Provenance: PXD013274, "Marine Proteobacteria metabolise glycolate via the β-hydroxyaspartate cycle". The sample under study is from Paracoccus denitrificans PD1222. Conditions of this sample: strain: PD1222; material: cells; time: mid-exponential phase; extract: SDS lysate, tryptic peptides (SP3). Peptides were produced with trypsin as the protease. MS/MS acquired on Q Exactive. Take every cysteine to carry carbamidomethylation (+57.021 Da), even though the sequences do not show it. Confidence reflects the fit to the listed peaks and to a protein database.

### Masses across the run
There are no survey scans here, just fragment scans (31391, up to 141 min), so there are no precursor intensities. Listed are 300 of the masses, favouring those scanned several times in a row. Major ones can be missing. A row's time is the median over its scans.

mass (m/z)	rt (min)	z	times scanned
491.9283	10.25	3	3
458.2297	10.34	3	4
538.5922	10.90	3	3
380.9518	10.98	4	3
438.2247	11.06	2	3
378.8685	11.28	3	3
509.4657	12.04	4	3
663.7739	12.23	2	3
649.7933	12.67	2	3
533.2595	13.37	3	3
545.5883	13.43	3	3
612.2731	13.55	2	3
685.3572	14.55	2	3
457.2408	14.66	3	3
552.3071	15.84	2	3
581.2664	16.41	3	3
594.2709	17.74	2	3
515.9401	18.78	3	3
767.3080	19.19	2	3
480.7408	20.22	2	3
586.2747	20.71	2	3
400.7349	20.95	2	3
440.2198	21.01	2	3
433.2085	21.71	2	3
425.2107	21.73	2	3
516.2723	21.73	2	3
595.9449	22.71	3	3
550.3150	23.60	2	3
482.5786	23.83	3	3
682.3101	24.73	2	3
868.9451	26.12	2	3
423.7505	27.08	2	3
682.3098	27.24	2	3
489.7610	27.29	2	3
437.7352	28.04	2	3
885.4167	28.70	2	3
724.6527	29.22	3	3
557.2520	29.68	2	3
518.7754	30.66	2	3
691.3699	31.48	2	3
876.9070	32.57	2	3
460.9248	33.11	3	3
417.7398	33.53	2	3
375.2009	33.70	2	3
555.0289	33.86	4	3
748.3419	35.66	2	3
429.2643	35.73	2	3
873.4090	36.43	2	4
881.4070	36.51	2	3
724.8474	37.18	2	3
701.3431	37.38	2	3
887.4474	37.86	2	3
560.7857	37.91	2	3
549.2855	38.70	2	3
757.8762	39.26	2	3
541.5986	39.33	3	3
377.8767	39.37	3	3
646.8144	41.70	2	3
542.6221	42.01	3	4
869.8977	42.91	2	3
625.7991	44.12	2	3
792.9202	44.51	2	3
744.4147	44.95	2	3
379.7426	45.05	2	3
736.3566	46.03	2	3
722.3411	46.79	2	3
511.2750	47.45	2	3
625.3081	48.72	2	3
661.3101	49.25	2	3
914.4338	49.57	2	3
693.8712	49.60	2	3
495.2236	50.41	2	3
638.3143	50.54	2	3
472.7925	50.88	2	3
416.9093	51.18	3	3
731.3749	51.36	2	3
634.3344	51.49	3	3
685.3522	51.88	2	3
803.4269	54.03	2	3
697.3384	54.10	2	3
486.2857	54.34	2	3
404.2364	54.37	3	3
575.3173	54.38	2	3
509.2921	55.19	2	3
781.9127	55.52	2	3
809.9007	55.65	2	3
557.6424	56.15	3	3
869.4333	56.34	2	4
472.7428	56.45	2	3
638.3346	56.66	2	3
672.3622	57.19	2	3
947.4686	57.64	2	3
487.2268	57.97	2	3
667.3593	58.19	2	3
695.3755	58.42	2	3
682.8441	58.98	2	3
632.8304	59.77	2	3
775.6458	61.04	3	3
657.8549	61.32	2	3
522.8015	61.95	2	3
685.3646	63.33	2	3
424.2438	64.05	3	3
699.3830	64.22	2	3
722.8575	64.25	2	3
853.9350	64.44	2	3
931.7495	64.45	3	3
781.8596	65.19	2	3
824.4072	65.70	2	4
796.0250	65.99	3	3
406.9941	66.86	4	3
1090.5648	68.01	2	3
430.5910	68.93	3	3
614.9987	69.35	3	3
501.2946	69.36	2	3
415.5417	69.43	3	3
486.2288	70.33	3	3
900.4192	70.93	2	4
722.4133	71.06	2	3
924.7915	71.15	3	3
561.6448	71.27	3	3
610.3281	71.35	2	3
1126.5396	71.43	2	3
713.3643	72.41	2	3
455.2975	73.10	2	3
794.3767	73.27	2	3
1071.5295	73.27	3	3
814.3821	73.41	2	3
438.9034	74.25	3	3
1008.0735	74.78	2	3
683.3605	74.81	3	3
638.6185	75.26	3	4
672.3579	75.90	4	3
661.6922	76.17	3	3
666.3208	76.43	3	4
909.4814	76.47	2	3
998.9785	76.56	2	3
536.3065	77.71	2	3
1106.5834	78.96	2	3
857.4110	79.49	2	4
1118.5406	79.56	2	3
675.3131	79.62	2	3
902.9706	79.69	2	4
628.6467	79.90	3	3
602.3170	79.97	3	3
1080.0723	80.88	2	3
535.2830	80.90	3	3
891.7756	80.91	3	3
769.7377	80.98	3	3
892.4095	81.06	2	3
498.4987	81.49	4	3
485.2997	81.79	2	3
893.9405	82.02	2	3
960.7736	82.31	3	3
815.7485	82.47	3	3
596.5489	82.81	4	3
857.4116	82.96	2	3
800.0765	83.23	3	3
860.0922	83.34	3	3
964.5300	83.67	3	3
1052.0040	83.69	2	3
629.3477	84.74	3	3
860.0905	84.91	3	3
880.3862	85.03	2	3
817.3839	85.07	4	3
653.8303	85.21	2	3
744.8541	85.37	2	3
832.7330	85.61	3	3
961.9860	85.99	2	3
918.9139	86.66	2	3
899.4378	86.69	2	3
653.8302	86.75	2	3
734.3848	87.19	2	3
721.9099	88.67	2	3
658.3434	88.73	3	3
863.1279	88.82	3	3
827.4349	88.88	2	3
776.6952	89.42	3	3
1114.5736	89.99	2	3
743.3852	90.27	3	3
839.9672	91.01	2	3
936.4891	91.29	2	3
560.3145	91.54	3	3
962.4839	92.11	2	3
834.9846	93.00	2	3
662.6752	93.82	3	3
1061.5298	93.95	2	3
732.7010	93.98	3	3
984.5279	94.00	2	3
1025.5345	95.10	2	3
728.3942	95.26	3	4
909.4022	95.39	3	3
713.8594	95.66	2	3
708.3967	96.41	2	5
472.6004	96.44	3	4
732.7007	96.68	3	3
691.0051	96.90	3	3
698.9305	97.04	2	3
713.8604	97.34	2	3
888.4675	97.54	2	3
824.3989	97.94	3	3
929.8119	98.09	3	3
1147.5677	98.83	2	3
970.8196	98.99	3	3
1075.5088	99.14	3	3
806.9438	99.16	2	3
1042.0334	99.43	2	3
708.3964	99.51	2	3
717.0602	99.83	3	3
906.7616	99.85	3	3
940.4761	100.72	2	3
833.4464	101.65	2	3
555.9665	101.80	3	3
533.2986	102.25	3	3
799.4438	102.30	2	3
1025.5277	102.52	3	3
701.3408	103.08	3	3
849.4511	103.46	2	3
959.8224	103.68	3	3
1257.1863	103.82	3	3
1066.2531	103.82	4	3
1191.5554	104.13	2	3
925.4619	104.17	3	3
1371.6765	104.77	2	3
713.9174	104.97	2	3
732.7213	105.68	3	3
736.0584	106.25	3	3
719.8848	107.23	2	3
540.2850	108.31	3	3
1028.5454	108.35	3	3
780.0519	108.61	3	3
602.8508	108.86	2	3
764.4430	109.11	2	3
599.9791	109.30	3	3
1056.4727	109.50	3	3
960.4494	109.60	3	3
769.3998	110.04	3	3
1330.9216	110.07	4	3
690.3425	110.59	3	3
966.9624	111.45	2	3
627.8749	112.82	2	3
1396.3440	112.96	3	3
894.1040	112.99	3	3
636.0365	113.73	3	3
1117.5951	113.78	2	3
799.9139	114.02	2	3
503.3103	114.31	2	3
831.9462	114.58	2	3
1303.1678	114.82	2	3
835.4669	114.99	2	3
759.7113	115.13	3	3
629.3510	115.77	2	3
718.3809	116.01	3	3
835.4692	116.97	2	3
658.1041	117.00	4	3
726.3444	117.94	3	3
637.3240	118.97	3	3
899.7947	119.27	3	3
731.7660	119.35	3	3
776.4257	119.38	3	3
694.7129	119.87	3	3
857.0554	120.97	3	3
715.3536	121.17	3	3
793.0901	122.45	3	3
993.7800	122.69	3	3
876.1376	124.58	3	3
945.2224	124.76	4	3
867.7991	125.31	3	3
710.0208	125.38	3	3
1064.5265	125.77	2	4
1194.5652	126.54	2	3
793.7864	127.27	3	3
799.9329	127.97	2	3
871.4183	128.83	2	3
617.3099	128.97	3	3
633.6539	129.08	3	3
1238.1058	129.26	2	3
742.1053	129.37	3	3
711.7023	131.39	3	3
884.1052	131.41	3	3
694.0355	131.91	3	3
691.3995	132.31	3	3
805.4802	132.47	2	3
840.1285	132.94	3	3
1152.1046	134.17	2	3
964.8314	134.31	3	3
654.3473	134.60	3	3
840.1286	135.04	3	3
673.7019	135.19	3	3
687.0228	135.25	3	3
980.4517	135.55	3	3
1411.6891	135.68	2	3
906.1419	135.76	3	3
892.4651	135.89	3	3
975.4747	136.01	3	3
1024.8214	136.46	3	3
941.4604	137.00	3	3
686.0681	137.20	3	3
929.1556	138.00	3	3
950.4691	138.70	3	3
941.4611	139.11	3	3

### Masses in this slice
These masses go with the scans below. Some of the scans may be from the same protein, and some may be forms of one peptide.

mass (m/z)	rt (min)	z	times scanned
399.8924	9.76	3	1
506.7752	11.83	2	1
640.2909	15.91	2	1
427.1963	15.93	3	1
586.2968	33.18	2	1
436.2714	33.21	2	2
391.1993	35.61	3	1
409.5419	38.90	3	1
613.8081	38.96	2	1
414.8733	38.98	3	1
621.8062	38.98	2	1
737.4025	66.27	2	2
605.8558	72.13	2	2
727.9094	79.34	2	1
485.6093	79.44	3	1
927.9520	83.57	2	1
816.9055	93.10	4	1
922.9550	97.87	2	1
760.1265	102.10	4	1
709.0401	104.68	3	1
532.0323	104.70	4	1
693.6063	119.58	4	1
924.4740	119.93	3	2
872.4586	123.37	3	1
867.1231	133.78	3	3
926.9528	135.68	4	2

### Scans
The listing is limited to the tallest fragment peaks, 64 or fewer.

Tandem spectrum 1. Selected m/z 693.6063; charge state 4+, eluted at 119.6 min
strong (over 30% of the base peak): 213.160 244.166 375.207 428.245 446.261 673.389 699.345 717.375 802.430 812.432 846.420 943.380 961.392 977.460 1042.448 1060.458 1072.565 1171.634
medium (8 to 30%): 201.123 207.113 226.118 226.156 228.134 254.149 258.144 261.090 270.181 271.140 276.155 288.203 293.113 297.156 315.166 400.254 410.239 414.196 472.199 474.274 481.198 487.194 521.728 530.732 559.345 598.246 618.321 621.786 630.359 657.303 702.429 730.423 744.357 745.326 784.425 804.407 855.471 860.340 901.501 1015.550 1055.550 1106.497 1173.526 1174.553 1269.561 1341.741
Interpreted peaks:
201.123,TV internal
228.134,NL internal
258.144,y2-H2O
270.181,VGI internal
271.140,VGN internal
276.155,y2
315.166,SAVG internal
414.196,ENLG internal
428.245,y4-H2O
446.261,y4
481.198,b8++
521.728,b9-H2O++
530.732,b9++
559.345,y5
598.246,b5
621.786,b11-H2O++
657.303,b12-H2O++
673.389,y6
744.357,b14++
784.425,y7-H2O
802.430,y7
860.340,b7
901.501,y8
943.380,b8-H2O
961.392,b8
1015.550,y9
1042.448,b9-H2O
1060.458,b9
1072.565,y10
1171.634,y11
1341.741,y13
Interpretation: TETHEFDTVISAVGIVGNVENLGLEK
Confidence: 99%
Source protein: Dihydrolipoyl dehydrogenase (Pden_0611, A1AZM9)
Probably co-isolated: IVWDGQIYEMEGWVMPK, charge 3, m/z 694.33; its peaks: b2 213.160, y2 244.166, y3 375.207, y4 474.274, b6 699.345, y6 717.375, b7 812.432, y7 846.420, y8 977.460, y9 1106.497, y10 1269.561

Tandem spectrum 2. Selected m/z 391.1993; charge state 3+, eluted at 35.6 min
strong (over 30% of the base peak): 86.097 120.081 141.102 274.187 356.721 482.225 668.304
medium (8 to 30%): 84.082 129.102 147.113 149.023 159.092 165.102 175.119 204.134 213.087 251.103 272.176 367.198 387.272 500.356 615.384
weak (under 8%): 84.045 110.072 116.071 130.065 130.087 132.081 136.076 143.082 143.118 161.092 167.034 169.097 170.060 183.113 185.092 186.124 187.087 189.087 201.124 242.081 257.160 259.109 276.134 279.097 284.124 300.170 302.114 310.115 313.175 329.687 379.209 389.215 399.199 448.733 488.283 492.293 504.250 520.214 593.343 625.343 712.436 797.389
Interpreted peaks:
84.045,imm(Q-NH3)
110.072,imm(H)
120.081,imm(F)
175.119,y1
257.160,y2-NH3
259.109,b2-NH3
274.187,y2
276.134,b2
310.115,GDH internal
313.175,y5++
389.215,y3
399.199,y7++
448.733,y8++
488.283,y4
504.250,y9-NH3++
625.343,y5
797.389,y7
Interpretation: FQVGDHVDVR
Confidence: 99%
Source protein: 30S ribosomal protein S1 (Pden_3786, A1B8K8)

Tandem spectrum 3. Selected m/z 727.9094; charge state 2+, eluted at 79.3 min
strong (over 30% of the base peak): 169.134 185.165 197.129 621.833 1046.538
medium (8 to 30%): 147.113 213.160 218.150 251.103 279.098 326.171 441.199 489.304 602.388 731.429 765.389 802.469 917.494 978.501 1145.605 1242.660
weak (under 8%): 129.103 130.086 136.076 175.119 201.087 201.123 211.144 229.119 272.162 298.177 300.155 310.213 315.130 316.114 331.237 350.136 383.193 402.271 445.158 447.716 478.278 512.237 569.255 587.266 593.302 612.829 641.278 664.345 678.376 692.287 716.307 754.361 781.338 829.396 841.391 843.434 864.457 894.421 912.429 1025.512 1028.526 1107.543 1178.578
Interpreted peaks:
129.103,y1-H2O
130.086,y1-NH3
147.113,y1
169.134,PV-CO internal
185.165,a2
197.129,PV internal
201.087,AE internal
201.123,y2-NH3
211.144,LP internal
213.160,b2
218.150,y2
229.119,VE internal
272.162,ISA internal
310.213,b3
316.114,EDA internal
326.171,PVE internal
331.237,y3
402.271,y4
441.199,PVED internal
445.158,EDAE internal
489.304,y5
512.237,PVEDA internal
602.388,y6
612.829,y12-H2O++
621.833,y12++
641.278,PVEDAE internal
678.376,y13++
731.429,y7
802.469,y8
917.494,y9
1028.526,y10-H2O
1046.538,y10
1145.605,y11
1242.660,y12
Interpretation: VLPVEDAEISALAK
Confidence: 99%
Source protein: Dihydrolipoyl dehydrogenase (Pden_0611, A1AZM9)
Probably co-isolated: DYAENVTADFGVR, charge 2, m/z 728.84; its peaks: y1 175.119, b2 279.098, b3 350.136, y4 478.278, y5 593.302, y6 664.345, b6 692.287, y7 765.389, y8 864.457, y9 978.501, y10 1107.543, y11 1178.578

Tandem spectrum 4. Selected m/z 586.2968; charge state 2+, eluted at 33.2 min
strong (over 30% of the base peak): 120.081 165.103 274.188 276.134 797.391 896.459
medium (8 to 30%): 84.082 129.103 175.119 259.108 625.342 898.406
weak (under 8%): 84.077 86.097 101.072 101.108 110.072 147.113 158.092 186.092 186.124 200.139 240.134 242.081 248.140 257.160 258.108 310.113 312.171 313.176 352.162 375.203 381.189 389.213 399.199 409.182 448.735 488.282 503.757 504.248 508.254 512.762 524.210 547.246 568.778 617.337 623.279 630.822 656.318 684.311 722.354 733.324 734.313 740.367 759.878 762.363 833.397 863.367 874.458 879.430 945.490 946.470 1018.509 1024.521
Same neutral mass as scan 2, at another charge, but 2 min earlier. The peaks in common include scan 2's y2, y3, y4, y5, y5++, y7, y7++ and y8++.
Interpreted peaks:
101.072,imm(Q)
110.072,imm(H)
120.081,imm(F)
158.092,y1-NH3
175.119,y1
248.140,a2
257.160,y2-NH3
259.108,b2-NH3
274.188,y2
276.134,b2
310.113,GDH internal
313.176,y5++
352.162,DHV internal
375.203,b3
389.213,y3
399.199,y7++
409.182,VGDH internal
448.735,y8++
488.282,y4
503.757,y9-H2O++
504.248,y9-NH3++
512.762,y9++
547.246,b5
625.342,y5
656.318,a6
684.311,b6
722.354,y6-H2O
740.367,y6
797.391,y7
879.430,y8-NH3
896.459,y8
898.406,b8
1024.521,y9
Interpretation: FQVGDHVDVR
Confidence: 99%
Source protein: 30S ribosomal protein S1 (Pden_3786, A1B8K8)

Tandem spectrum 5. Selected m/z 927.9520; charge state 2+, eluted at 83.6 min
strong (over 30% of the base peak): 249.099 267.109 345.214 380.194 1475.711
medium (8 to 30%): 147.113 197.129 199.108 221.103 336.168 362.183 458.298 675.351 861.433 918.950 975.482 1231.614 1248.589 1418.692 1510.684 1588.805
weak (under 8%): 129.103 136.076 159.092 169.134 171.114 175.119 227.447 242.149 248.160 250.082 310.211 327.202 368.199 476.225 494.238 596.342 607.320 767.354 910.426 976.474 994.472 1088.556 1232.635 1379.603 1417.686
Interpreted peaks:
129.103,y1-H2O
147.113,y1
159.092,imm(W)
171.114,LG internal
199.108,PT internal
248.160,y2
249.099,b2-H2O
267.109,b2
327.202,y3-H2O
345.214,y3
362.183,b3-H2O
380.194,b3
458.298,y4
476.225,b5-H2O
494.238,b5
607.320,b6
675.351,y6
767.354,b7
861.433,y7
918.950,p-H2O++
975.482,y8
976.474,b9-H2O
994.472,b9
1088.556,y9
1248.589,y10
1379.603,b12-H2O
1418.692,y12
1475.711,y13
1510.684,b13
1588.805,y14
Interpretation: EHLGGICLNWGCIPTK
Confidence: 99%
Source protein: Dihydrolipoyl dehydrogenase (Pden_0611, A1AZM9)

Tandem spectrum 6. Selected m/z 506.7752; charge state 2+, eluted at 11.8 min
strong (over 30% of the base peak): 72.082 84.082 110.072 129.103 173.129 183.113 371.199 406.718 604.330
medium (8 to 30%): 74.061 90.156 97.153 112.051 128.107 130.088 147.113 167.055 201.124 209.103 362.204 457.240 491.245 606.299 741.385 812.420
Interpreted peaks:
72.082,imm(V)
74.061,imm(T)
84.082,imm(K-NH3)
110.072,imm(H)
129.103,y1-H2O
130.088,y1-NH3
147.113,y1
173.129,a2
183.113,b2-H2O
201.124,b2
209.103,AH internal
362.204,y4
371.199,y7++
406.718,y8++
457.240,y9++
491.245,y5
604.330,y6
741.385,y7
812.420,y8
Interpretation: VTAHIETGGK
Confidence: 99%
Source protein: Dihydrolipoyl dehydrogenase (Pden_0611, A1AZM9)

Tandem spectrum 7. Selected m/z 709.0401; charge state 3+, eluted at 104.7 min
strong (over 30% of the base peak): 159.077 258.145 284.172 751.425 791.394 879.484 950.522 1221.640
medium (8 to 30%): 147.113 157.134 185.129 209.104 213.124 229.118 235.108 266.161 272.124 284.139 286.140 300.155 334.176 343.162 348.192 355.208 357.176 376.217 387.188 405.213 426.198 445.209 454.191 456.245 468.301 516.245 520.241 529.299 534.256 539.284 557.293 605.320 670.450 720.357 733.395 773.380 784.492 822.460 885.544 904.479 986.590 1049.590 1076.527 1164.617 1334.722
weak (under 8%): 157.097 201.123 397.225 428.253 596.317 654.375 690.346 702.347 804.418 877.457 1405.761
Interpreted peaks:
147.113,y1
157.097,GV internal
157.134,AI-CO internal
159.077,b2
185.129,AI internal
201.123,VE-CO internal
209.104,AH internal
229.118,VE internal
235.108,YA internal
258.145,b3
266.161,y2-H2O
272.124,GDV internal
284.139,PW internal
284.172,y2
286.140,GVE internal
300.155,EGL internal
334.176,GLY internal
343.162,GVEG internal
348.192,LYA internal
355.208,y3
357.176,AIGD internal
376.217,y6++
387.188,b4
397.225,PWL internal
405.213,GLYA internal
426.198,b5-H2O
529.299,a6
539.284,b6-H2O
557.293,b6
605.320,PWLAH internal
654.375,y5
702.347,b7-H2O
720.357,b7
751.425,y6
773.380,b8-H2O
791.394,b8
822.460,y7
879.484,y8
904.479,b9
950.522,y9
1049.590,y10
1076.527,b11
1164.617,y11
1221.640,y12
1334.722,y13
1405.761,y14
Interpretation: TGVEGLYAIGDVAGAPWLAHK
Confidence: 99%
Source protein: Dihydrolipoyl dehydrogenase (Pden_0611, A1AZM9)

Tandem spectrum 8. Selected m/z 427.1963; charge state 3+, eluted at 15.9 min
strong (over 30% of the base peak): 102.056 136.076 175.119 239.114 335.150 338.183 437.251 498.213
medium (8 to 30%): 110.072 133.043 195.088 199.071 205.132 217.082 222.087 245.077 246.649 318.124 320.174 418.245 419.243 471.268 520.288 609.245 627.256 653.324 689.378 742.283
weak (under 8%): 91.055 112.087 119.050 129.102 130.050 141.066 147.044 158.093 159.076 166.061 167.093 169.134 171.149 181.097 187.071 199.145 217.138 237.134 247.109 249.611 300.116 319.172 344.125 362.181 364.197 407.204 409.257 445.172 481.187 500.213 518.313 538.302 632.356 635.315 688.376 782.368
Interpreted peaks:
102.056,imm(E)
110.072,imm(H)
112.087,imm(R-NH3)
133.043,imm(C(cam))
136.076,imm(Y)
158.093,y1-NH3
171.149,VV-CO internal
175.119,y1
199.071,TD-H2O internal
199.145,VV internal
217.082,TD internal
237.134,HV internal
239.114,b2
245.077,DE internal
249.611,y3++
318.124,y2-NH3
320.174,b3-H2O
335.150,y2
338.183,b3
409.257,a4
419.243,b4-H2O
437.251,b4
481.187,y3-NH3
498.213,y3
520.288,b5-H2O
538.302,b5
609.245,y4-H2O
627.256,y4
635.315,b6-H2O
653.324,b6
742.283,y5
782.368,b7
Interpretation: THVVTDEYCR
Confidence: 99%
Source protein: Dihydrolipoyl dehydrogenase (Pden_0611, A1AZM9)

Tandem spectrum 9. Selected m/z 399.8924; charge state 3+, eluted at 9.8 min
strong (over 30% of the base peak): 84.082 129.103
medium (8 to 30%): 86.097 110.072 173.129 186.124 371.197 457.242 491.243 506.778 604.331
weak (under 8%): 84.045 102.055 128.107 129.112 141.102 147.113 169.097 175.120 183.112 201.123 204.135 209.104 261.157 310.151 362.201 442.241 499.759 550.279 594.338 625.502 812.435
Compared with scan 6, the neutral mass is about 185.12 Da heavier. The peaks in common include that scan's y1, y4, y5, y6, y7++, y8 and y9++.
Interpreted peaks:
84.045,imm(E-H2O)
84.082,imm(K-NH3)
86.097,imm(L/I)
102.055,imm(E)
110.072,imm(H)
129.103,y1-H2O
147.113,y1
169.097,b2-NH3
173.129,VT-CO internal
183.112,VT-H2O internal
186.124,b2
201.123,VT internal
204.135,y2
209.104,AH internal
261.157,y3
310.151,TAH internal
362.201,y4
371.197,y7++
457.242,y9++
491.243,y5
506.778,y10++
594.338,b6
604.331,y6
812.435,y8
Interpretation: GKVTAHIETGGK
Confidence: 99%
Source protein: Dihydrolipoyl dehydrogenase (Pden_0611, A1AZM9)

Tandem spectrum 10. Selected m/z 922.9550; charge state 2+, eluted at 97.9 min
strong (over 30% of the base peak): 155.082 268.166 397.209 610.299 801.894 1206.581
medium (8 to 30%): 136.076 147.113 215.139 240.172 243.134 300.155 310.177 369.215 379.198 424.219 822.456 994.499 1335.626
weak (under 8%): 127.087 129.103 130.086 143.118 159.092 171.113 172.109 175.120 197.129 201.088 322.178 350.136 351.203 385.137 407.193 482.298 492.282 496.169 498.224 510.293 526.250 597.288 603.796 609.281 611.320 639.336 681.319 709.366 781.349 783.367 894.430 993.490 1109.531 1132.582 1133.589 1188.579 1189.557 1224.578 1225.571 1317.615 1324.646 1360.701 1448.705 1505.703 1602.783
Interpreted peaks:
127.087,PG-CO internal
129.103,y1-H2O
130.086,y1-NH3
136.076,imm(Y)
143.118,GL-CO internal
147.113,y1
155.082,PG internal
159.092,imm(W)
171.113,GL internal
215.139,a2
243.134,b2
268.166,LPG internal
300.155,GLE internal
310.177,y2
322.178,b3-H2O
369.215,a4
379.198,b4-H2O
385.137,PDGD internal
397.209,b4
407.193,y3-NH3
424.219,y3
482.298,a5
492.282,b5-H2O
510.293,b5
597.288,PDGDLV internal
603.796,y10++
610.299,y4
639.336,b6
709.366,y5
801.894,y14++
822.456,y6
994.499,y8
1109.531,y9
1188.579,y10-H2O
1189.557,y10-NH3
1206.581,y10
1317.615,y11-H2O
1335.626,y11
1448.705,y12
1602.783,y14
Interpretation: ELPGLEPDGDLVWNYK
Confidence: 99%
Source protein: Dihydrolipoyl dehydrogenase (Pden_0611, A1AZM9)

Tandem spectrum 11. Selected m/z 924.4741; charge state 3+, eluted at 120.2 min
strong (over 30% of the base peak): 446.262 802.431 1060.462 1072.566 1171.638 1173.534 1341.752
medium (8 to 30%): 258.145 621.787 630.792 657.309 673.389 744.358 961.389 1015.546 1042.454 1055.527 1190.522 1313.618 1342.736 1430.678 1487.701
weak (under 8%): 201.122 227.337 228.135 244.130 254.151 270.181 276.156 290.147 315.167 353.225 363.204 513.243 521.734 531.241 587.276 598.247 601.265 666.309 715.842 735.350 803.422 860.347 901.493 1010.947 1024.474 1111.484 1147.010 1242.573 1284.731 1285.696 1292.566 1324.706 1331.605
The same neutral mass as scan 1, at another charge. The peaks in common include that scan's y4, y6, y7, y8, y9, y10, y11 and y13.
Interpreted peaks:
201.122,TV internal
228.135,NL internal
258.145,y2-H2O
270.181,VGI internal
276.156,y2
315.167,SAVG internal
446.262,y4
521.734,b9-H2O++
587.276,b10++
598.247,b5
621.787,b11-H2O++
630.792,b11++
657.309,b12-H2O++
666.309,b12++
673.389,y6
715.842,b13++
735.350,b14-H2O++
744.358,b14++
802.431,y7
860.347,b7
901.493,y8
961.389,b8
1015.546,y9
1042.454,b9-H2O
1055.527,y10-NH3
1060.462,b9
1072.566,y10
1171.638,y11
1173.534,b10
1242.573,b11-H2O
1284.731,y12
1313.618,b12-H2O
1324.706,y13-NH3
1331.605,b12
1341.752,y13
1430.678,b13
1487.701,b14
Interpretation: TETHEFDTVISAVGIVGNVENLGLEK
Confidence: 99%
Source protein: Dihydrolipoyl dehydrogenase (Pden_0611, A1AZM9)

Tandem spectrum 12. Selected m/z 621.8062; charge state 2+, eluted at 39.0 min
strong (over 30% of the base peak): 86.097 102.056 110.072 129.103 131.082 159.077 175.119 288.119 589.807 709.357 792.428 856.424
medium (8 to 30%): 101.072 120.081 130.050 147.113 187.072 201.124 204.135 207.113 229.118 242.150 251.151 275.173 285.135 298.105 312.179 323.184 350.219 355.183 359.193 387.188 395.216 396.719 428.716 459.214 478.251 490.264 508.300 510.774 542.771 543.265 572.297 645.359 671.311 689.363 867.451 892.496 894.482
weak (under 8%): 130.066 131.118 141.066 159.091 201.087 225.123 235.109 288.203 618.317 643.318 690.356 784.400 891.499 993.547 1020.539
Interpreted peaks:
86.097,imm(L/I)
102.056,imm(E)
110.072,imm(H)
120.081,imm(F)
131.082,a2
141.066,b2-H2O
159.077,b2
175.119,y1
201.087,AE internal
201.124,EV-CO internal
229.118,EV internal
251.151,HL internal
285.135,FH internal
288.119,b3
312.179,y2
323.184,y5-CH4SO++
355.183,y5++
359.193,a4
387.188,b4
395.216,y3-CH4SO
396.719,y6-CH4SO++
428.716,y6++
459.214,y3
478.251,y7++
508.300,y4-CH4SO
510.774,y8-CH4SO++
542.771,y8++
572.297,y4
589.807,p-CH4SO++
643.318,a6
645.359,y5-CH4SO
671.311,b6
709.357,y5
784.400,b7
792.428,y6-CH4SO
856.424,y6
891.499,y7-CH4SO
1020.539,y8-CH4SO
Interpretation: SAEVFHLM(ox)HR
Confidence: 99%
Source protein: Dihydrolipoyl dehydrogenase (Pden_0611, A1AZM9)
Probably co-isolated: LQWDQGEEGEAQTNAGK, charge 3, m/z 620.95; its peaks: y1 147.113, y2 204.135, b2 242.150, y3 275.173, y5 490.264, y6 618.317, y7 689.363

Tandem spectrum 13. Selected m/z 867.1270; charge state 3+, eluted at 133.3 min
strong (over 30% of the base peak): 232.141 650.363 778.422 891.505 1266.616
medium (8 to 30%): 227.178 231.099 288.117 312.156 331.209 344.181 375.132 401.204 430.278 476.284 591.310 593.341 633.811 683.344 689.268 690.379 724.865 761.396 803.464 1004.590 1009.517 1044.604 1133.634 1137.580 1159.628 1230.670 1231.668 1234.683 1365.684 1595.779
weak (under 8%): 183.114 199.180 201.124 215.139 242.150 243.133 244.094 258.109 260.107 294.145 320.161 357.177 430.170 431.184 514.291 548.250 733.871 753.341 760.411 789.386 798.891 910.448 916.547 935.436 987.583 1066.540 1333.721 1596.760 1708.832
Interpreted peaks:
183.114,VT-H2O internal
199.180,LL-CO internal
201.124,VT internal
215.139,EL-CO internal
227.178,LL internal
231.099,TE internal
232.141,y2
242.150,IQ internal
243.133,EL internal
258.109,GAE internal
288.117,b3
320.161,GYV internal
331.209,y3
344.181,TEL internal
357.177,VGAE internal
401.204,b4
430.278,y4
514.291,b5
593.341,y5
633.811,b13++
650.363,y6
683.344,b14++
724.865,b15-H2O++
733.871,b15++
761.396,b8-H2O
778.422,y7
789.386,b16-H2O++
891.505,y8
910.448,b9
1004.590,y9
1009.517,b10
1066.540,b11
1133.634,y10
1137.580,b12
1234.683,y11
1266.616,b13
1365.684,b14
1595.779,b16
Interpretation: TGELLGAHMVGAEVTELIQGYVVGR
Confidence: 98%
Source protein: Dihydrolipoyl dehydrogenase (Pden_0611, A1AZM9)

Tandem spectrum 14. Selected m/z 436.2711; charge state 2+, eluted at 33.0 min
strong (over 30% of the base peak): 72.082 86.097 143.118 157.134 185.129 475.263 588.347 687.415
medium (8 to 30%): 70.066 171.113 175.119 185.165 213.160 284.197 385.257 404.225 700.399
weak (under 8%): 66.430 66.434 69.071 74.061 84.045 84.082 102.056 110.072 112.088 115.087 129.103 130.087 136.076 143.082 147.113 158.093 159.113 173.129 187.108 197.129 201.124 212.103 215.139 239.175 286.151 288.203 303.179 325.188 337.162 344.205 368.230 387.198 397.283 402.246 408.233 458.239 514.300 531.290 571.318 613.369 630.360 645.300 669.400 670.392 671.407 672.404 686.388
Interpreted peaks:
72.082,imm(V)
74.061,imm(T)
86.097,imm(L/I)
112.088,imm(R-NH3)
157.134,a2
158.093,y1-NH3
175.119,y1
185.129,b2
185.165,IV-CO internal
213.160,IV internal
284.197,b3
286.151,y3-NH3
303.179,y3
387.198,y4-NH3
397.283,b4
404.225,y4
458.239,y5-NH3
475.263,y5
571.318,y6-NH3
588.347,y6
669.400,y7-H2O
670.392,y7-NH3
687.415,y7
Interpretation: AIVLATGAR
Confidence: 99%
Source protein: Dihydrolipoyl dehydrogenase (Pden_0611, A1AZM9)
Probably co-isolated: AVSVEPLR, charge 2, m/z 435.76; its peaks: b2 171.113, y2 288.203, y3 385.257, y4 514.300, y5 613.369, y6 700.399

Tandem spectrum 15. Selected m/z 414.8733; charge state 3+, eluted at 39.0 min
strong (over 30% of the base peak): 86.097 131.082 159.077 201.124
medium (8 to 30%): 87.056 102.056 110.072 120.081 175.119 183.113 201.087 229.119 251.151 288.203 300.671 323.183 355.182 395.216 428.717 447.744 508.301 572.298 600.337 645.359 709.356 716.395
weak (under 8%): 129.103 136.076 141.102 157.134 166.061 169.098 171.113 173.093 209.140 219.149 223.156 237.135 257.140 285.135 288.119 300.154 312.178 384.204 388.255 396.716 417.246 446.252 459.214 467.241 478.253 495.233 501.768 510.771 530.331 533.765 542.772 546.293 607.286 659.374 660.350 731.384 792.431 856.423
Same neutral mass as scan 12, at another charge and at about the same time. The peaks in common include that scan's y3, y4, y5, y5++, y6, y6++, y7++ and y8++.
Interpreted peaks:
86.097,imm(L/I)
102.056,imm(E)
110.072,imm(H)
120.081,imm(F)
131.082,a2
159.077,b2
173.093,AE-CO internal
175.119,y1
201.087,AE internal
201.124,EV-CO internal
223.156,HL-CO internal
229.119,EV internal
251.151,HL internal
257.140,FH-CO internal
285.135,FH internal
288.119,b3
300.154,AEV internal
312.178,y2
323.183,y5-CH4SO++
355.182,y5++
384.204,VFH internal
395.216,y3-CH4SO
396.716,y6-CH4SO++
428.717,y6++
446.252,y7-CH4SO++
459.214,y3
478.253,y7++
508.301,y4-CH4SO
510.771,y8-CH4SO++
533.765,y8-H2O++
542.772,y8++
572.298,y4
645.359,y5-CH4SO
709.356,y5
792.431,y6-CH4SO
856.423,y6
Interpretation: SAEVFHLM(ox)HR
Confidence: 99%
Source protein: Dihydrolipoyl dehydrogenase (Pden_0611, A1AZM9)

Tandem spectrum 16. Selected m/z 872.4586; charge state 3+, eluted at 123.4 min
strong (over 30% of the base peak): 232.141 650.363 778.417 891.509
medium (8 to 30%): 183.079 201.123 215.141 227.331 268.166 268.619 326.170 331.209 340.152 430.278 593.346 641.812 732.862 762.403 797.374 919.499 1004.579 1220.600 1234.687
Relative to scan 13, the neutral mass is about 15.99 Da heavier. Shared peaks include scan 13's y3, y4, y5, y6, y7, y8, y9 and y11. Shifted by that mass, divided by the ion's charge: that scan's b13++ to 641.812.
Interpreted peaks:
201.123,VT internal
232.141,y2
331.209,y3
430.278,y4
593.346,y5
641.812,b13++
650.363,y6
732.862,b15-H2O++
778.417,y7
797.374,b16-H2O++
891.509,y8
1004.579,y9
1234.687,y11
Interpretation: TGELLGAHM(ox)VGAEVTELIQGYVVGR
Confidence: 90%
Source protein: Dihydrolipoyl dehydrogenase (Pden_0611, A1AZM9)

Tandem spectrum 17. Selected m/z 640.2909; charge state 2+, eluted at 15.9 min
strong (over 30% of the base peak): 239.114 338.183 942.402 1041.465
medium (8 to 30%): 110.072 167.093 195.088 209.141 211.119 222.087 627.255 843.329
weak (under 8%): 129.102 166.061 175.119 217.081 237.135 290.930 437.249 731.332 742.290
Same neutral mass as scan 8, in a different charge state and at about the same time. The peaks in common include scan 8's b2, b3, b4, y1, y4 and y5.
Interpreted peaks:
110.072,imm(H)
175.119,y1
209.141,HV-CO internal
211.119,a2
217.081,TD internal
237.135,HV internal
239.114,b2
338.183,b3
437.249,b4
627.255,y4
742.290,y5
843.329,y6
942.402,y7
1041.465,y8
Interpretation: THVVTDEYCR
Confidence: 99%
Source protein: Dihydrolipoyl dehydrogenase (Pden_0611, A1AZM9)

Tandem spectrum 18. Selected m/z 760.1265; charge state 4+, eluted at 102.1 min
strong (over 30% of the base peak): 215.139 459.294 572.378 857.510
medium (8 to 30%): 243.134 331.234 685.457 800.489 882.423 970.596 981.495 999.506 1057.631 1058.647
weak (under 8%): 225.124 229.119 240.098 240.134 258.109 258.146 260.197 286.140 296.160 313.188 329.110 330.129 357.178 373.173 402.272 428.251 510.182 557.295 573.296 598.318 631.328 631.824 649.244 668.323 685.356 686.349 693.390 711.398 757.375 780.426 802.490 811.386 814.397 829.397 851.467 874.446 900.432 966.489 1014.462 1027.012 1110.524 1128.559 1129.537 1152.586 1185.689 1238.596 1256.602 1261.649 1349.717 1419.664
Interpreted peaks:
215.139,a2
225.124,b2-H2O
229.119,VE internal
240.098,EQ-H2O internal
240.134,EK-H2O internal
243.134,b2
258.109,EQ internal
258.146,EK internal
260.197,y2
286.140,LGD internal
296.160,b3-H2O
313.188,LGAA internal
330.129,AEE internal
331.234,y3
357.178,VEQ internal
373.173,SLGD internal
402.272,y4
428.251,KEAV internal
459.294,y5
572.378,y6
685.457,y7
800.489,y8
811.386,b7-H2O
829.397,b7
857.510,y9
882.423,b8-H2O
900.432,b8
970.596,y10
981.495,b9-H2O
999.506,b9
1057.631,y11
1110.524,b10-H2O
1185.689,y13
1238.596,b11-H2O
1256.602,b11
1419.664,b12
Interpretation: EIAEEKEAVEQYGSSDSGASLGDILGAALK
Confidence: 99%
Source protein: 30S ribosomal protein S1 (Pden_3786, A1B8K8)

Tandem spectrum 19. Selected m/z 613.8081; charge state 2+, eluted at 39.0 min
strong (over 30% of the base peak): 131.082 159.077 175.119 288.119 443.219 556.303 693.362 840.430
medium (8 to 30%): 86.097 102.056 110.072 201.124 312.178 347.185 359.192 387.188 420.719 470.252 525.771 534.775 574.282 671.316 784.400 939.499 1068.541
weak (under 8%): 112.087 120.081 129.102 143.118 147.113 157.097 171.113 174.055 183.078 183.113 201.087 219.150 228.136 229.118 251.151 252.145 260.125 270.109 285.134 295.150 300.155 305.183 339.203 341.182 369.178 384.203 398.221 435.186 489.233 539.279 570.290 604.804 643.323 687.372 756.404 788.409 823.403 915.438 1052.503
Relative to scan 12, this peptide measures about 16.00 Da lighter. Recurring here: that scan's b2, b3, b4, b6, b7, y1 and y2. Shifted by that mass, divided by the ion's charge: that scan's y3 to 443.219, y4 to 556.303, y5 to 693.362, y5++ to 347.185, y6 to 840.430.
Interpreted peaks:
86.097,imm(L/I)
102.056,imm(E)
110.072,imm(H)
112.087,imm(R-NH3)
120.081,imm(F)
131.082,a2
159.077,b2
175.119,y1
183.078,AE-H2O internal
201.087,AE internal
201.124,EV-CO internal
229.118,EV internal
251.151,HL internal
260.125,a3
270.109,b3-H2O
285.134,FH internal
288.119,b3
295.150,y2-NH3
300.155,AEV internal
312.178,y2
347.185,y5++
359.192,a4
369.178,b4-H2O
384.203,VFH internal
387.188,b4
398.221,FHL internal
420.719,y6++
443.219,y3
470.252,y7++
525.771,y8-H2O++
534.775,y8++
539.279,y4-NH3
556.303,y4
570.290,y9++
604.804,p-H2O++
643.323,a6
671.316,b6
693.362,y5
756.404,a7
784.400,b7
823.403,y6-NH3
840.430,y6
915.438,b8
939.499,y7
1052.503,b9
1068.541,y8
Interpretation: SAEVFHLMHR
Confidence: 99%
Source protein: Dihydrolipoyl dehydrogenase (Pden_0611, A1AZM9)

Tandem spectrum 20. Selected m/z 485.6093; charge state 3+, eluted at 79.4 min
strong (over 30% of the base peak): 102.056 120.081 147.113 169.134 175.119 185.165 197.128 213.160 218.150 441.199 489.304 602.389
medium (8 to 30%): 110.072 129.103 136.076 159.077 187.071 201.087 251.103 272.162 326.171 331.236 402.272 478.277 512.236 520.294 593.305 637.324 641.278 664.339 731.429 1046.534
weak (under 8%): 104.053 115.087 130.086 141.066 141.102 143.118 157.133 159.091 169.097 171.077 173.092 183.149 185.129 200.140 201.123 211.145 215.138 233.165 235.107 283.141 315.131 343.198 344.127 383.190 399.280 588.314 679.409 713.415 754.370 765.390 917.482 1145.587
The same neutral mass as scan 3, at another charge and at about the same time. Recurring here: that scan's y1, y2, y3, y4, y5, y6, y7 and y10.
Interpreted peaks:
102.056,imm(E)
129.103,y1-H2O
130.086,y1-NH3
147.113,y1
185.165,a2
200.140,y2-H2O
201.123,y2-NH3
213.160,b2
218.150,y2
272.162,ISA internal
326.171,PVE internal
331.236,y3
343.198,SALA internal
402.272,y4
441.199,PVED internal
489.304,y5
512.236,PVEDA internal
602.389,y6
641.278,PVEDAE internal
713.415,y7-H2O
731.429,y7
1046.534,y10
Interpretation: VLPVEDAEISALAK
Confidence: 99%
Source protein: Dihydrolipoyl dehydrogenase (Pden_0611, A1AZM9)

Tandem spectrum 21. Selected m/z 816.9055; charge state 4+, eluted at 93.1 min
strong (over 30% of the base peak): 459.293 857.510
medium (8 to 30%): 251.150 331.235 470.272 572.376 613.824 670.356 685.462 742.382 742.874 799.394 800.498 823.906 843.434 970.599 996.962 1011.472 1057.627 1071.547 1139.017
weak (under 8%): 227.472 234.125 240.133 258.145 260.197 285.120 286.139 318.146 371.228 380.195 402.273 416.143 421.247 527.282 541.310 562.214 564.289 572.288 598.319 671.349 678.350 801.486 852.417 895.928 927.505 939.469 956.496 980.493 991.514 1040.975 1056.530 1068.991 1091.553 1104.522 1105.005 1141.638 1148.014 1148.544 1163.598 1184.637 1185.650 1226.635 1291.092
Relative to scan 18, the neutral mass is about 227.12 Da heavier. The peaks in common include scan 18's y4, y5, y6, y7, y8, y9, y10 and y11. Shifted by that mass: scan 18's b7 to 1056.530 (b9 here), b9 to 1226.635 (b11 here).
Interpreted peaks:
240.133,EK-H2O internal
258.145,EK internal
260.197,y2
286.139,LGD internal
331.235,y3
402.273,y4
459.293,y5
470.272,b4
541.310,b5
564.289,b10++
572.376,y6
613.824,b11++
670.356,b6
678.350,b12++
685.462,y7
742.382,b13++
799.394,b7
800.498,y8
823.906,b14++
852.417,b15++
857.510,y9
895.928,b16++
970.599,y10
996.962,b18++
1056.530,b9
1057.627,y11
1068.991,b20++
1104.522,b21++
1139.017,b22-H2O++
1148.014,b22++
1226.635,b11
Interpretation: AREIAEEKEAVEQYGSSDSGASLGDILGAALK
Confidence: 90%
Source protein: 30S ribosomal protein S1 (Pden_3786, A1B8K8)

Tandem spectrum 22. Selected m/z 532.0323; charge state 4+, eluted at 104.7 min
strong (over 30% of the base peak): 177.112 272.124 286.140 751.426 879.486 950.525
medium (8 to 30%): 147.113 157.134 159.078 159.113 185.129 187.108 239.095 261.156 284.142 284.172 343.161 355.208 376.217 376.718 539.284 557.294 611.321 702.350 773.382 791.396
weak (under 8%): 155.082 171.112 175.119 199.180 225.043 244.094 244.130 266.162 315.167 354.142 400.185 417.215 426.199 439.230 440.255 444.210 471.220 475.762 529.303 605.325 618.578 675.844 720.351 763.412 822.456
The same neutral mass as scan 7, in a different charge state and at about the same time. Recurring here: that scan's y1, y2, y3, y6, y6++, y7, y8 and y9.
Interpreted peaks:
147.113,y1
157.134,AI-CO internal
159.078,b2
171.112,GL internal
185.129,AI internal
266.162,y2-H2O
272.124,GDV internal
284.142,PW internal
284.172,y2
286.140,GVE internal
343.161,GVEG internal
355.208,y3
376.217,y6++
426.199,b5-H2O
444.210,b5
475.762,y9++
529.303,a6
539.284,b6-H2O
557.294,b6
605.325,PWLAH internal
611.321,y12++
702.350,b7-H2O
720.351,b7
751.426,y6
773.382,b8-H2O
791.396,b8
822.456,y7
879.486,y8
950.525,y9
Interpretation: TGVEGLYAIGDVAGAPWLAHK
Confidence: 99%
Source protein: Dihydrolipoyl dehydrogenase (Pden_0611, A1AZM9)

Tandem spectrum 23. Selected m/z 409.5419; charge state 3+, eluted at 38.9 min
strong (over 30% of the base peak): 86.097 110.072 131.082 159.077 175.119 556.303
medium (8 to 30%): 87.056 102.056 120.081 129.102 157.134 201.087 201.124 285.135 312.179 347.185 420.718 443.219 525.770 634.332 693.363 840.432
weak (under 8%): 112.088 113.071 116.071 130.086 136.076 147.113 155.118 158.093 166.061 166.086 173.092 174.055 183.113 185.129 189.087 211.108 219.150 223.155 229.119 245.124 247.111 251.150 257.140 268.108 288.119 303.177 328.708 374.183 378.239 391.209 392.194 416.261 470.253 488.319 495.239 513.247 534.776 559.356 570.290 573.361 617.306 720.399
Same neutral mass as scan 19, in a different charge state and at about the same time. The peaks in common include that scan's y4, y5, y5++, y6, y6++, y7++, y8++ and y9++.
Interpreted peaks:
86.097,imm(L/I)
102.056,imm(E)
110.072,imm(H)
112.088,imm(R-NH3)
120.081,imm(F)
131.082,a2
158.093,y1-NH3
159.077,b2
173.092,AE-CO internal
175.119,y1
201.087,AE internal
201.124,EV-CO internal
211.108,EV-H2O internal
223.155,HL-CO internal
229.119,EV internal
251.150,HL internal
257.140,FH-CO internal
285.135,FH internal
288.119,b3
312.179,y2
347.185,y5++
420.718,y6++
443.219,y3
470.253,y7++
513.247,EVFH internal
525.770,y8-H2O++
534.776,y8++
556.303,y4
570.290,y9++
693.363,y5
840.432,y6
Interpretation: SAEVFHLMHR
Confidence: 99%
Source protein: Dihydrolipoyl dehydrogenase (Pden_0611, A1AZM9)

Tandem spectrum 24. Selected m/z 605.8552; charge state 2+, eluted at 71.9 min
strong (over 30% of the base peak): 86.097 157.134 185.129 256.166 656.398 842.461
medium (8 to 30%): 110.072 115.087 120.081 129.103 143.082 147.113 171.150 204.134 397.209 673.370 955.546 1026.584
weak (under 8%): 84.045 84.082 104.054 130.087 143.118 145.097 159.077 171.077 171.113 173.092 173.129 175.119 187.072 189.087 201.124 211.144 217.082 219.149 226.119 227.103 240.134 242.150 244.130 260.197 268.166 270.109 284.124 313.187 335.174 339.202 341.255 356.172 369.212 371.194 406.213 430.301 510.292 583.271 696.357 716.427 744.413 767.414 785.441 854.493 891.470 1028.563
Interpreted peaks:
84.045,imm(E-H2O)
84.082,imm(K-NH3)
86.097,imm(L/I)
129.103,y1-H2O
130.087,y1-NH3
143.118,LG-CO internal
147.113,y1
157.134,a2
159.077,GE-CO internal
171.113,LG internal
185.129,b2
187.072,GE internal
227.103,EP internal
242.150,ALG internal
256.166,b3
260.197,y2
284.124,GEP internal
371.194,ALGE internal
397.209,LGEP internal
430.301,y4
510.292,PEGLI internal
656.398,y6
785.441,y7
842.461,y8
955.546,y9
1026.584,y10
Interpretation: AIALGEPEGLIK
Confidence: 99%
Source protein: Dihydrolipoyl dehydrogenase (Pden_0611, A1AZM9)

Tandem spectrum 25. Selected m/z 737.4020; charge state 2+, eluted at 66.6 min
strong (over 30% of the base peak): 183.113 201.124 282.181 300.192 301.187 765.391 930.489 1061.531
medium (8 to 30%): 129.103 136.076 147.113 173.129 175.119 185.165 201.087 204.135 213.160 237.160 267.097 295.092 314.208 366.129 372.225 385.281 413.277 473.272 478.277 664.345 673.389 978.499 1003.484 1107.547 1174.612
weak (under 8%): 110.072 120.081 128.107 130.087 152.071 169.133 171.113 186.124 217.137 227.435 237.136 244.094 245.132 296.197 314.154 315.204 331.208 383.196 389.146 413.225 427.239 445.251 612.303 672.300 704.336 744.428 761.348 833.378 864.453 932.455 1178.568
Interpreted peaks:
129.103,y1-H2O
130.087,y1-NH3
147.113,y1
173.129,a2
183.113,b2-H2O
185.165,VI-CO internal
186.124,y2-H2O
201.087,EA internal
201.124,b2
204.135,y2
213.160,VI internal
217.137,IM-CO internal
245.132,IM internal
282.181,b3-H2O
296.197,TVI-H2O internal
300.192,b3
301.187,y3
314.208,TVI internal
372.225,y4
385.281,a4
413.277,b4
445.251,TVIM internal
473.272,y5
673.389,y7
744.428,y8
930.489,y10
1061.531,y11
1174.612,y12
Interpretation: VTVIMGEASLTAPGK
Confidence: 99%
Source protein: Dihydrolipoyl dehydrogenase (Pden_0611, A1AZM9)

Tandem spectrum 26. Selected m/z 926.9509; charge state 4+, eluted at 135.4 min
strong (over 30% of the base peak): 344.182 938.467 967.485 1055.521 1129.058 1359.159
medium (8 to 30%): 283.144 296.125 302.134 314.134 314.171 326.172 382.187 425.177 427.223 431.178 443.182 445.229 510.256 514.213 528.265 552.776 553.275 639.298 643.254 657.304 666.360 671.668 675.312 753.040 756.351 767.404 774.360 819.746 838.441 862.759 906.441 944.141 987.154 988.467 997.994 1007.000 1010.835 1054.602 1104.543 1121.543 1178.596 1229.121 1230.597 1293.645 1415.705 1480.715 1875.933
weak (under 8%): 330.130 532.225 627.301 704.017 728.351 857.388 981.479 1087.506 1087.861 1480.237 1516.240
Interpreted peaks:
302.134,TEA internal
314.171,AEL internal
326.172,b3-H2O
330.130,EAE internal
344.182,b3
382.187,FPH internal
427.223,b4-H2O
431.178,TEAE internal
445.229,b4
528.265,b5-H2O
552.776,y10++
553.275,y5
657.304,b6-H2O
666.360,y6
671.668,y18+++
675.312,b6
704.017,y19+++
728.351,b7-H2O
753.040,y20+++
767.404,y7
774.360,y14-NH3++
819.746,y22+++
838.441,y8
857.388,b8-H2O
862.759,y23+++
906.441,y24+++
938.467,y17++
944.141,y25+++
967.485,y9
987.154,y26+++
997.994,y18-H2O++
1007.000,y18++
1010.835,y27+++
1055.521,y19++
1104.543,y10
1129.058,y20++
1178.596,y21++
1229.121,y22++
1293.645,y23++
1359.159,y24++
1415.705,y25++
1480.237,y26++
1875.933,y17
Interpretation: TLETTEAELMETVFPHPTLSEMLHEATLSAYGR
Confidence: 99%
Source protein: Dihydrolipoyl dehydrogenase (Pden_0611, A1AZM9)

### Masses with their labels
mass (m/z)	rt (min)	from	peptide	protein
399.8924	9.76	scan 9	GKVTAHIETGGK	Dihydrolipoyl dehydrogenase (A1AZM9)
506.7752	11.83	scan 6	VTAHIETGGK	Dihydrolipoyl dehydrogenase (A1AZM9)
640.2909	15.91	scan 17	THVVTDEYCR	Dihydrolipoyl dehydrogenase (A1AZM9)
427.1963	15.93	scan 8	THVVTDEYCR	Dihydrolipoyl dehydrogenase (A1AZM9)
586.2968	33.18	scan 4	FQVGDHVDVR	30S ribosomal protein S1 (A1B8K8)
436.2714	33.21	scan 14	AIVLATGAR	Dihydrolipoyl dehydrogenase (A1AZM9)
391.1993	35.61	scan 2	FQVGDHVDVR	30S ribosomal protein S1 (A1B8K8)
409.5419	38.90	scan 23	SAEVFHLMHR	Dihydrolipoyl dehydrogenase (A1AZM9)
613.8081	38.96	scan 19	SAEVFHLMHR	Dihydrolipoyl dehydrogenase (A1AZM9)
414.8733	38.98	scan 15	SAEVFHLM(ox)HR	Dihydrolipoyl dehydrogenase (A1AZM9)
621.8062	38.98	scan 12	SAEVFHLM(ox)HR	Dihydrolipoyl dehydrogenase (A1AZM9)
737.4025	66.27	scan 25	VTVIMGEASLTAPGK	Dihydrolipoyl dehydrogenase (A1AZM9)
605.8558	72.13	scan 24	AIALGEPEGLIK	Dihydrolipoyl dehydrogenase (A1AZM9)
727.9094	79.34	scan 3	VLPVEDAEISALAK	Dihydrolipoyl dehydrogenase (A1AZM9)
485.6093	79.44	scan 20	VLPVEDAEISALAK	Dihydrolipoyl dehydrogenase (A1AZM9)
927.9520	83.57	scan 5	EHLGGICLNWGCIPTK	Dihydrolipoyl dehydrogenase (A1AZM9)
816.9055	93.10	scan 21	AREIAEEKEAVEQYGSSDSGASLGDILGAALK	30S ribosomal protein S1 (A1B8K8)
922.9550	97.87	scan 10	ELPGLEPDGDLVWNYK	Dihydrolipoyl dehydrogenase (A1AZM9)
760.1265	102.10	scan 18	EIAEEKEAVEQYGSSDSGASLGDILGAALK	30S ribosomal protein S1 (A1B8K8)
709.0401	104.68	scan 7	TGVEGLYAIGDVAGAPWLAHK	Dihydrolipoyl dehydrogenase (A1AZM9)
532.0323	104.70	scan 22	TGVEGLYAIGDVAGAPWLAHK	Dihydrolipoyl dehydrogenase (A1AZM9)
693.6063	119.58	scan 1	TETHEFDTVISAVGIVGNVENLGLEK	Dihydrolipoyl dehydrogenase (A1AZM9)
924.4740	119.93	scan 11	TETHEFDTVISAVGIVGNVENLGLEK	Dihydrolipoyl dehydrogenase (A1AZM9)
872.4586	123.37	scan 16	TGELLGAHM(ox)VGAEVTELIQGYVVGR	Dihydrolipoyl dehydrogenase (A1AZM9)
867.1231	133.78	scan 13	TGELLGAHMVGAEVTELIQGYVVGR	Dihydrolipoyl dehydrogenase (A1AZM9)
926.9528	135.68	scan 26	TLETTEAELMETVFPHPTLSEMLHEATLSAYGR	Dihydrolipoyl dehydrogenase (A1AZM9)

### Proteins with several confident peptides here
- Scans 1, 3, 5, 6, 7, 8, 9, 10, 11, 12, 13, 14, 15, 16, 17, 19, 20, 22, 23, 24, 25 and 26: 14 peptides of Dihydrolipoyl dehydrogenase (Pden_0611, A1AZM9). These scans cover residues 36-51, 56-65, 107-121, 137-145, 148-163, 207-220, 244-281, 289-319, 384-395 and 402-459 of its 463 residues.
- Scans 2, 4, 18 and 21: 3 peptides of 30S ribosomal protein S1 (Pden_3786, A1B8K8). These scans cover residues 511-520 and 537-568 of its 571 residues.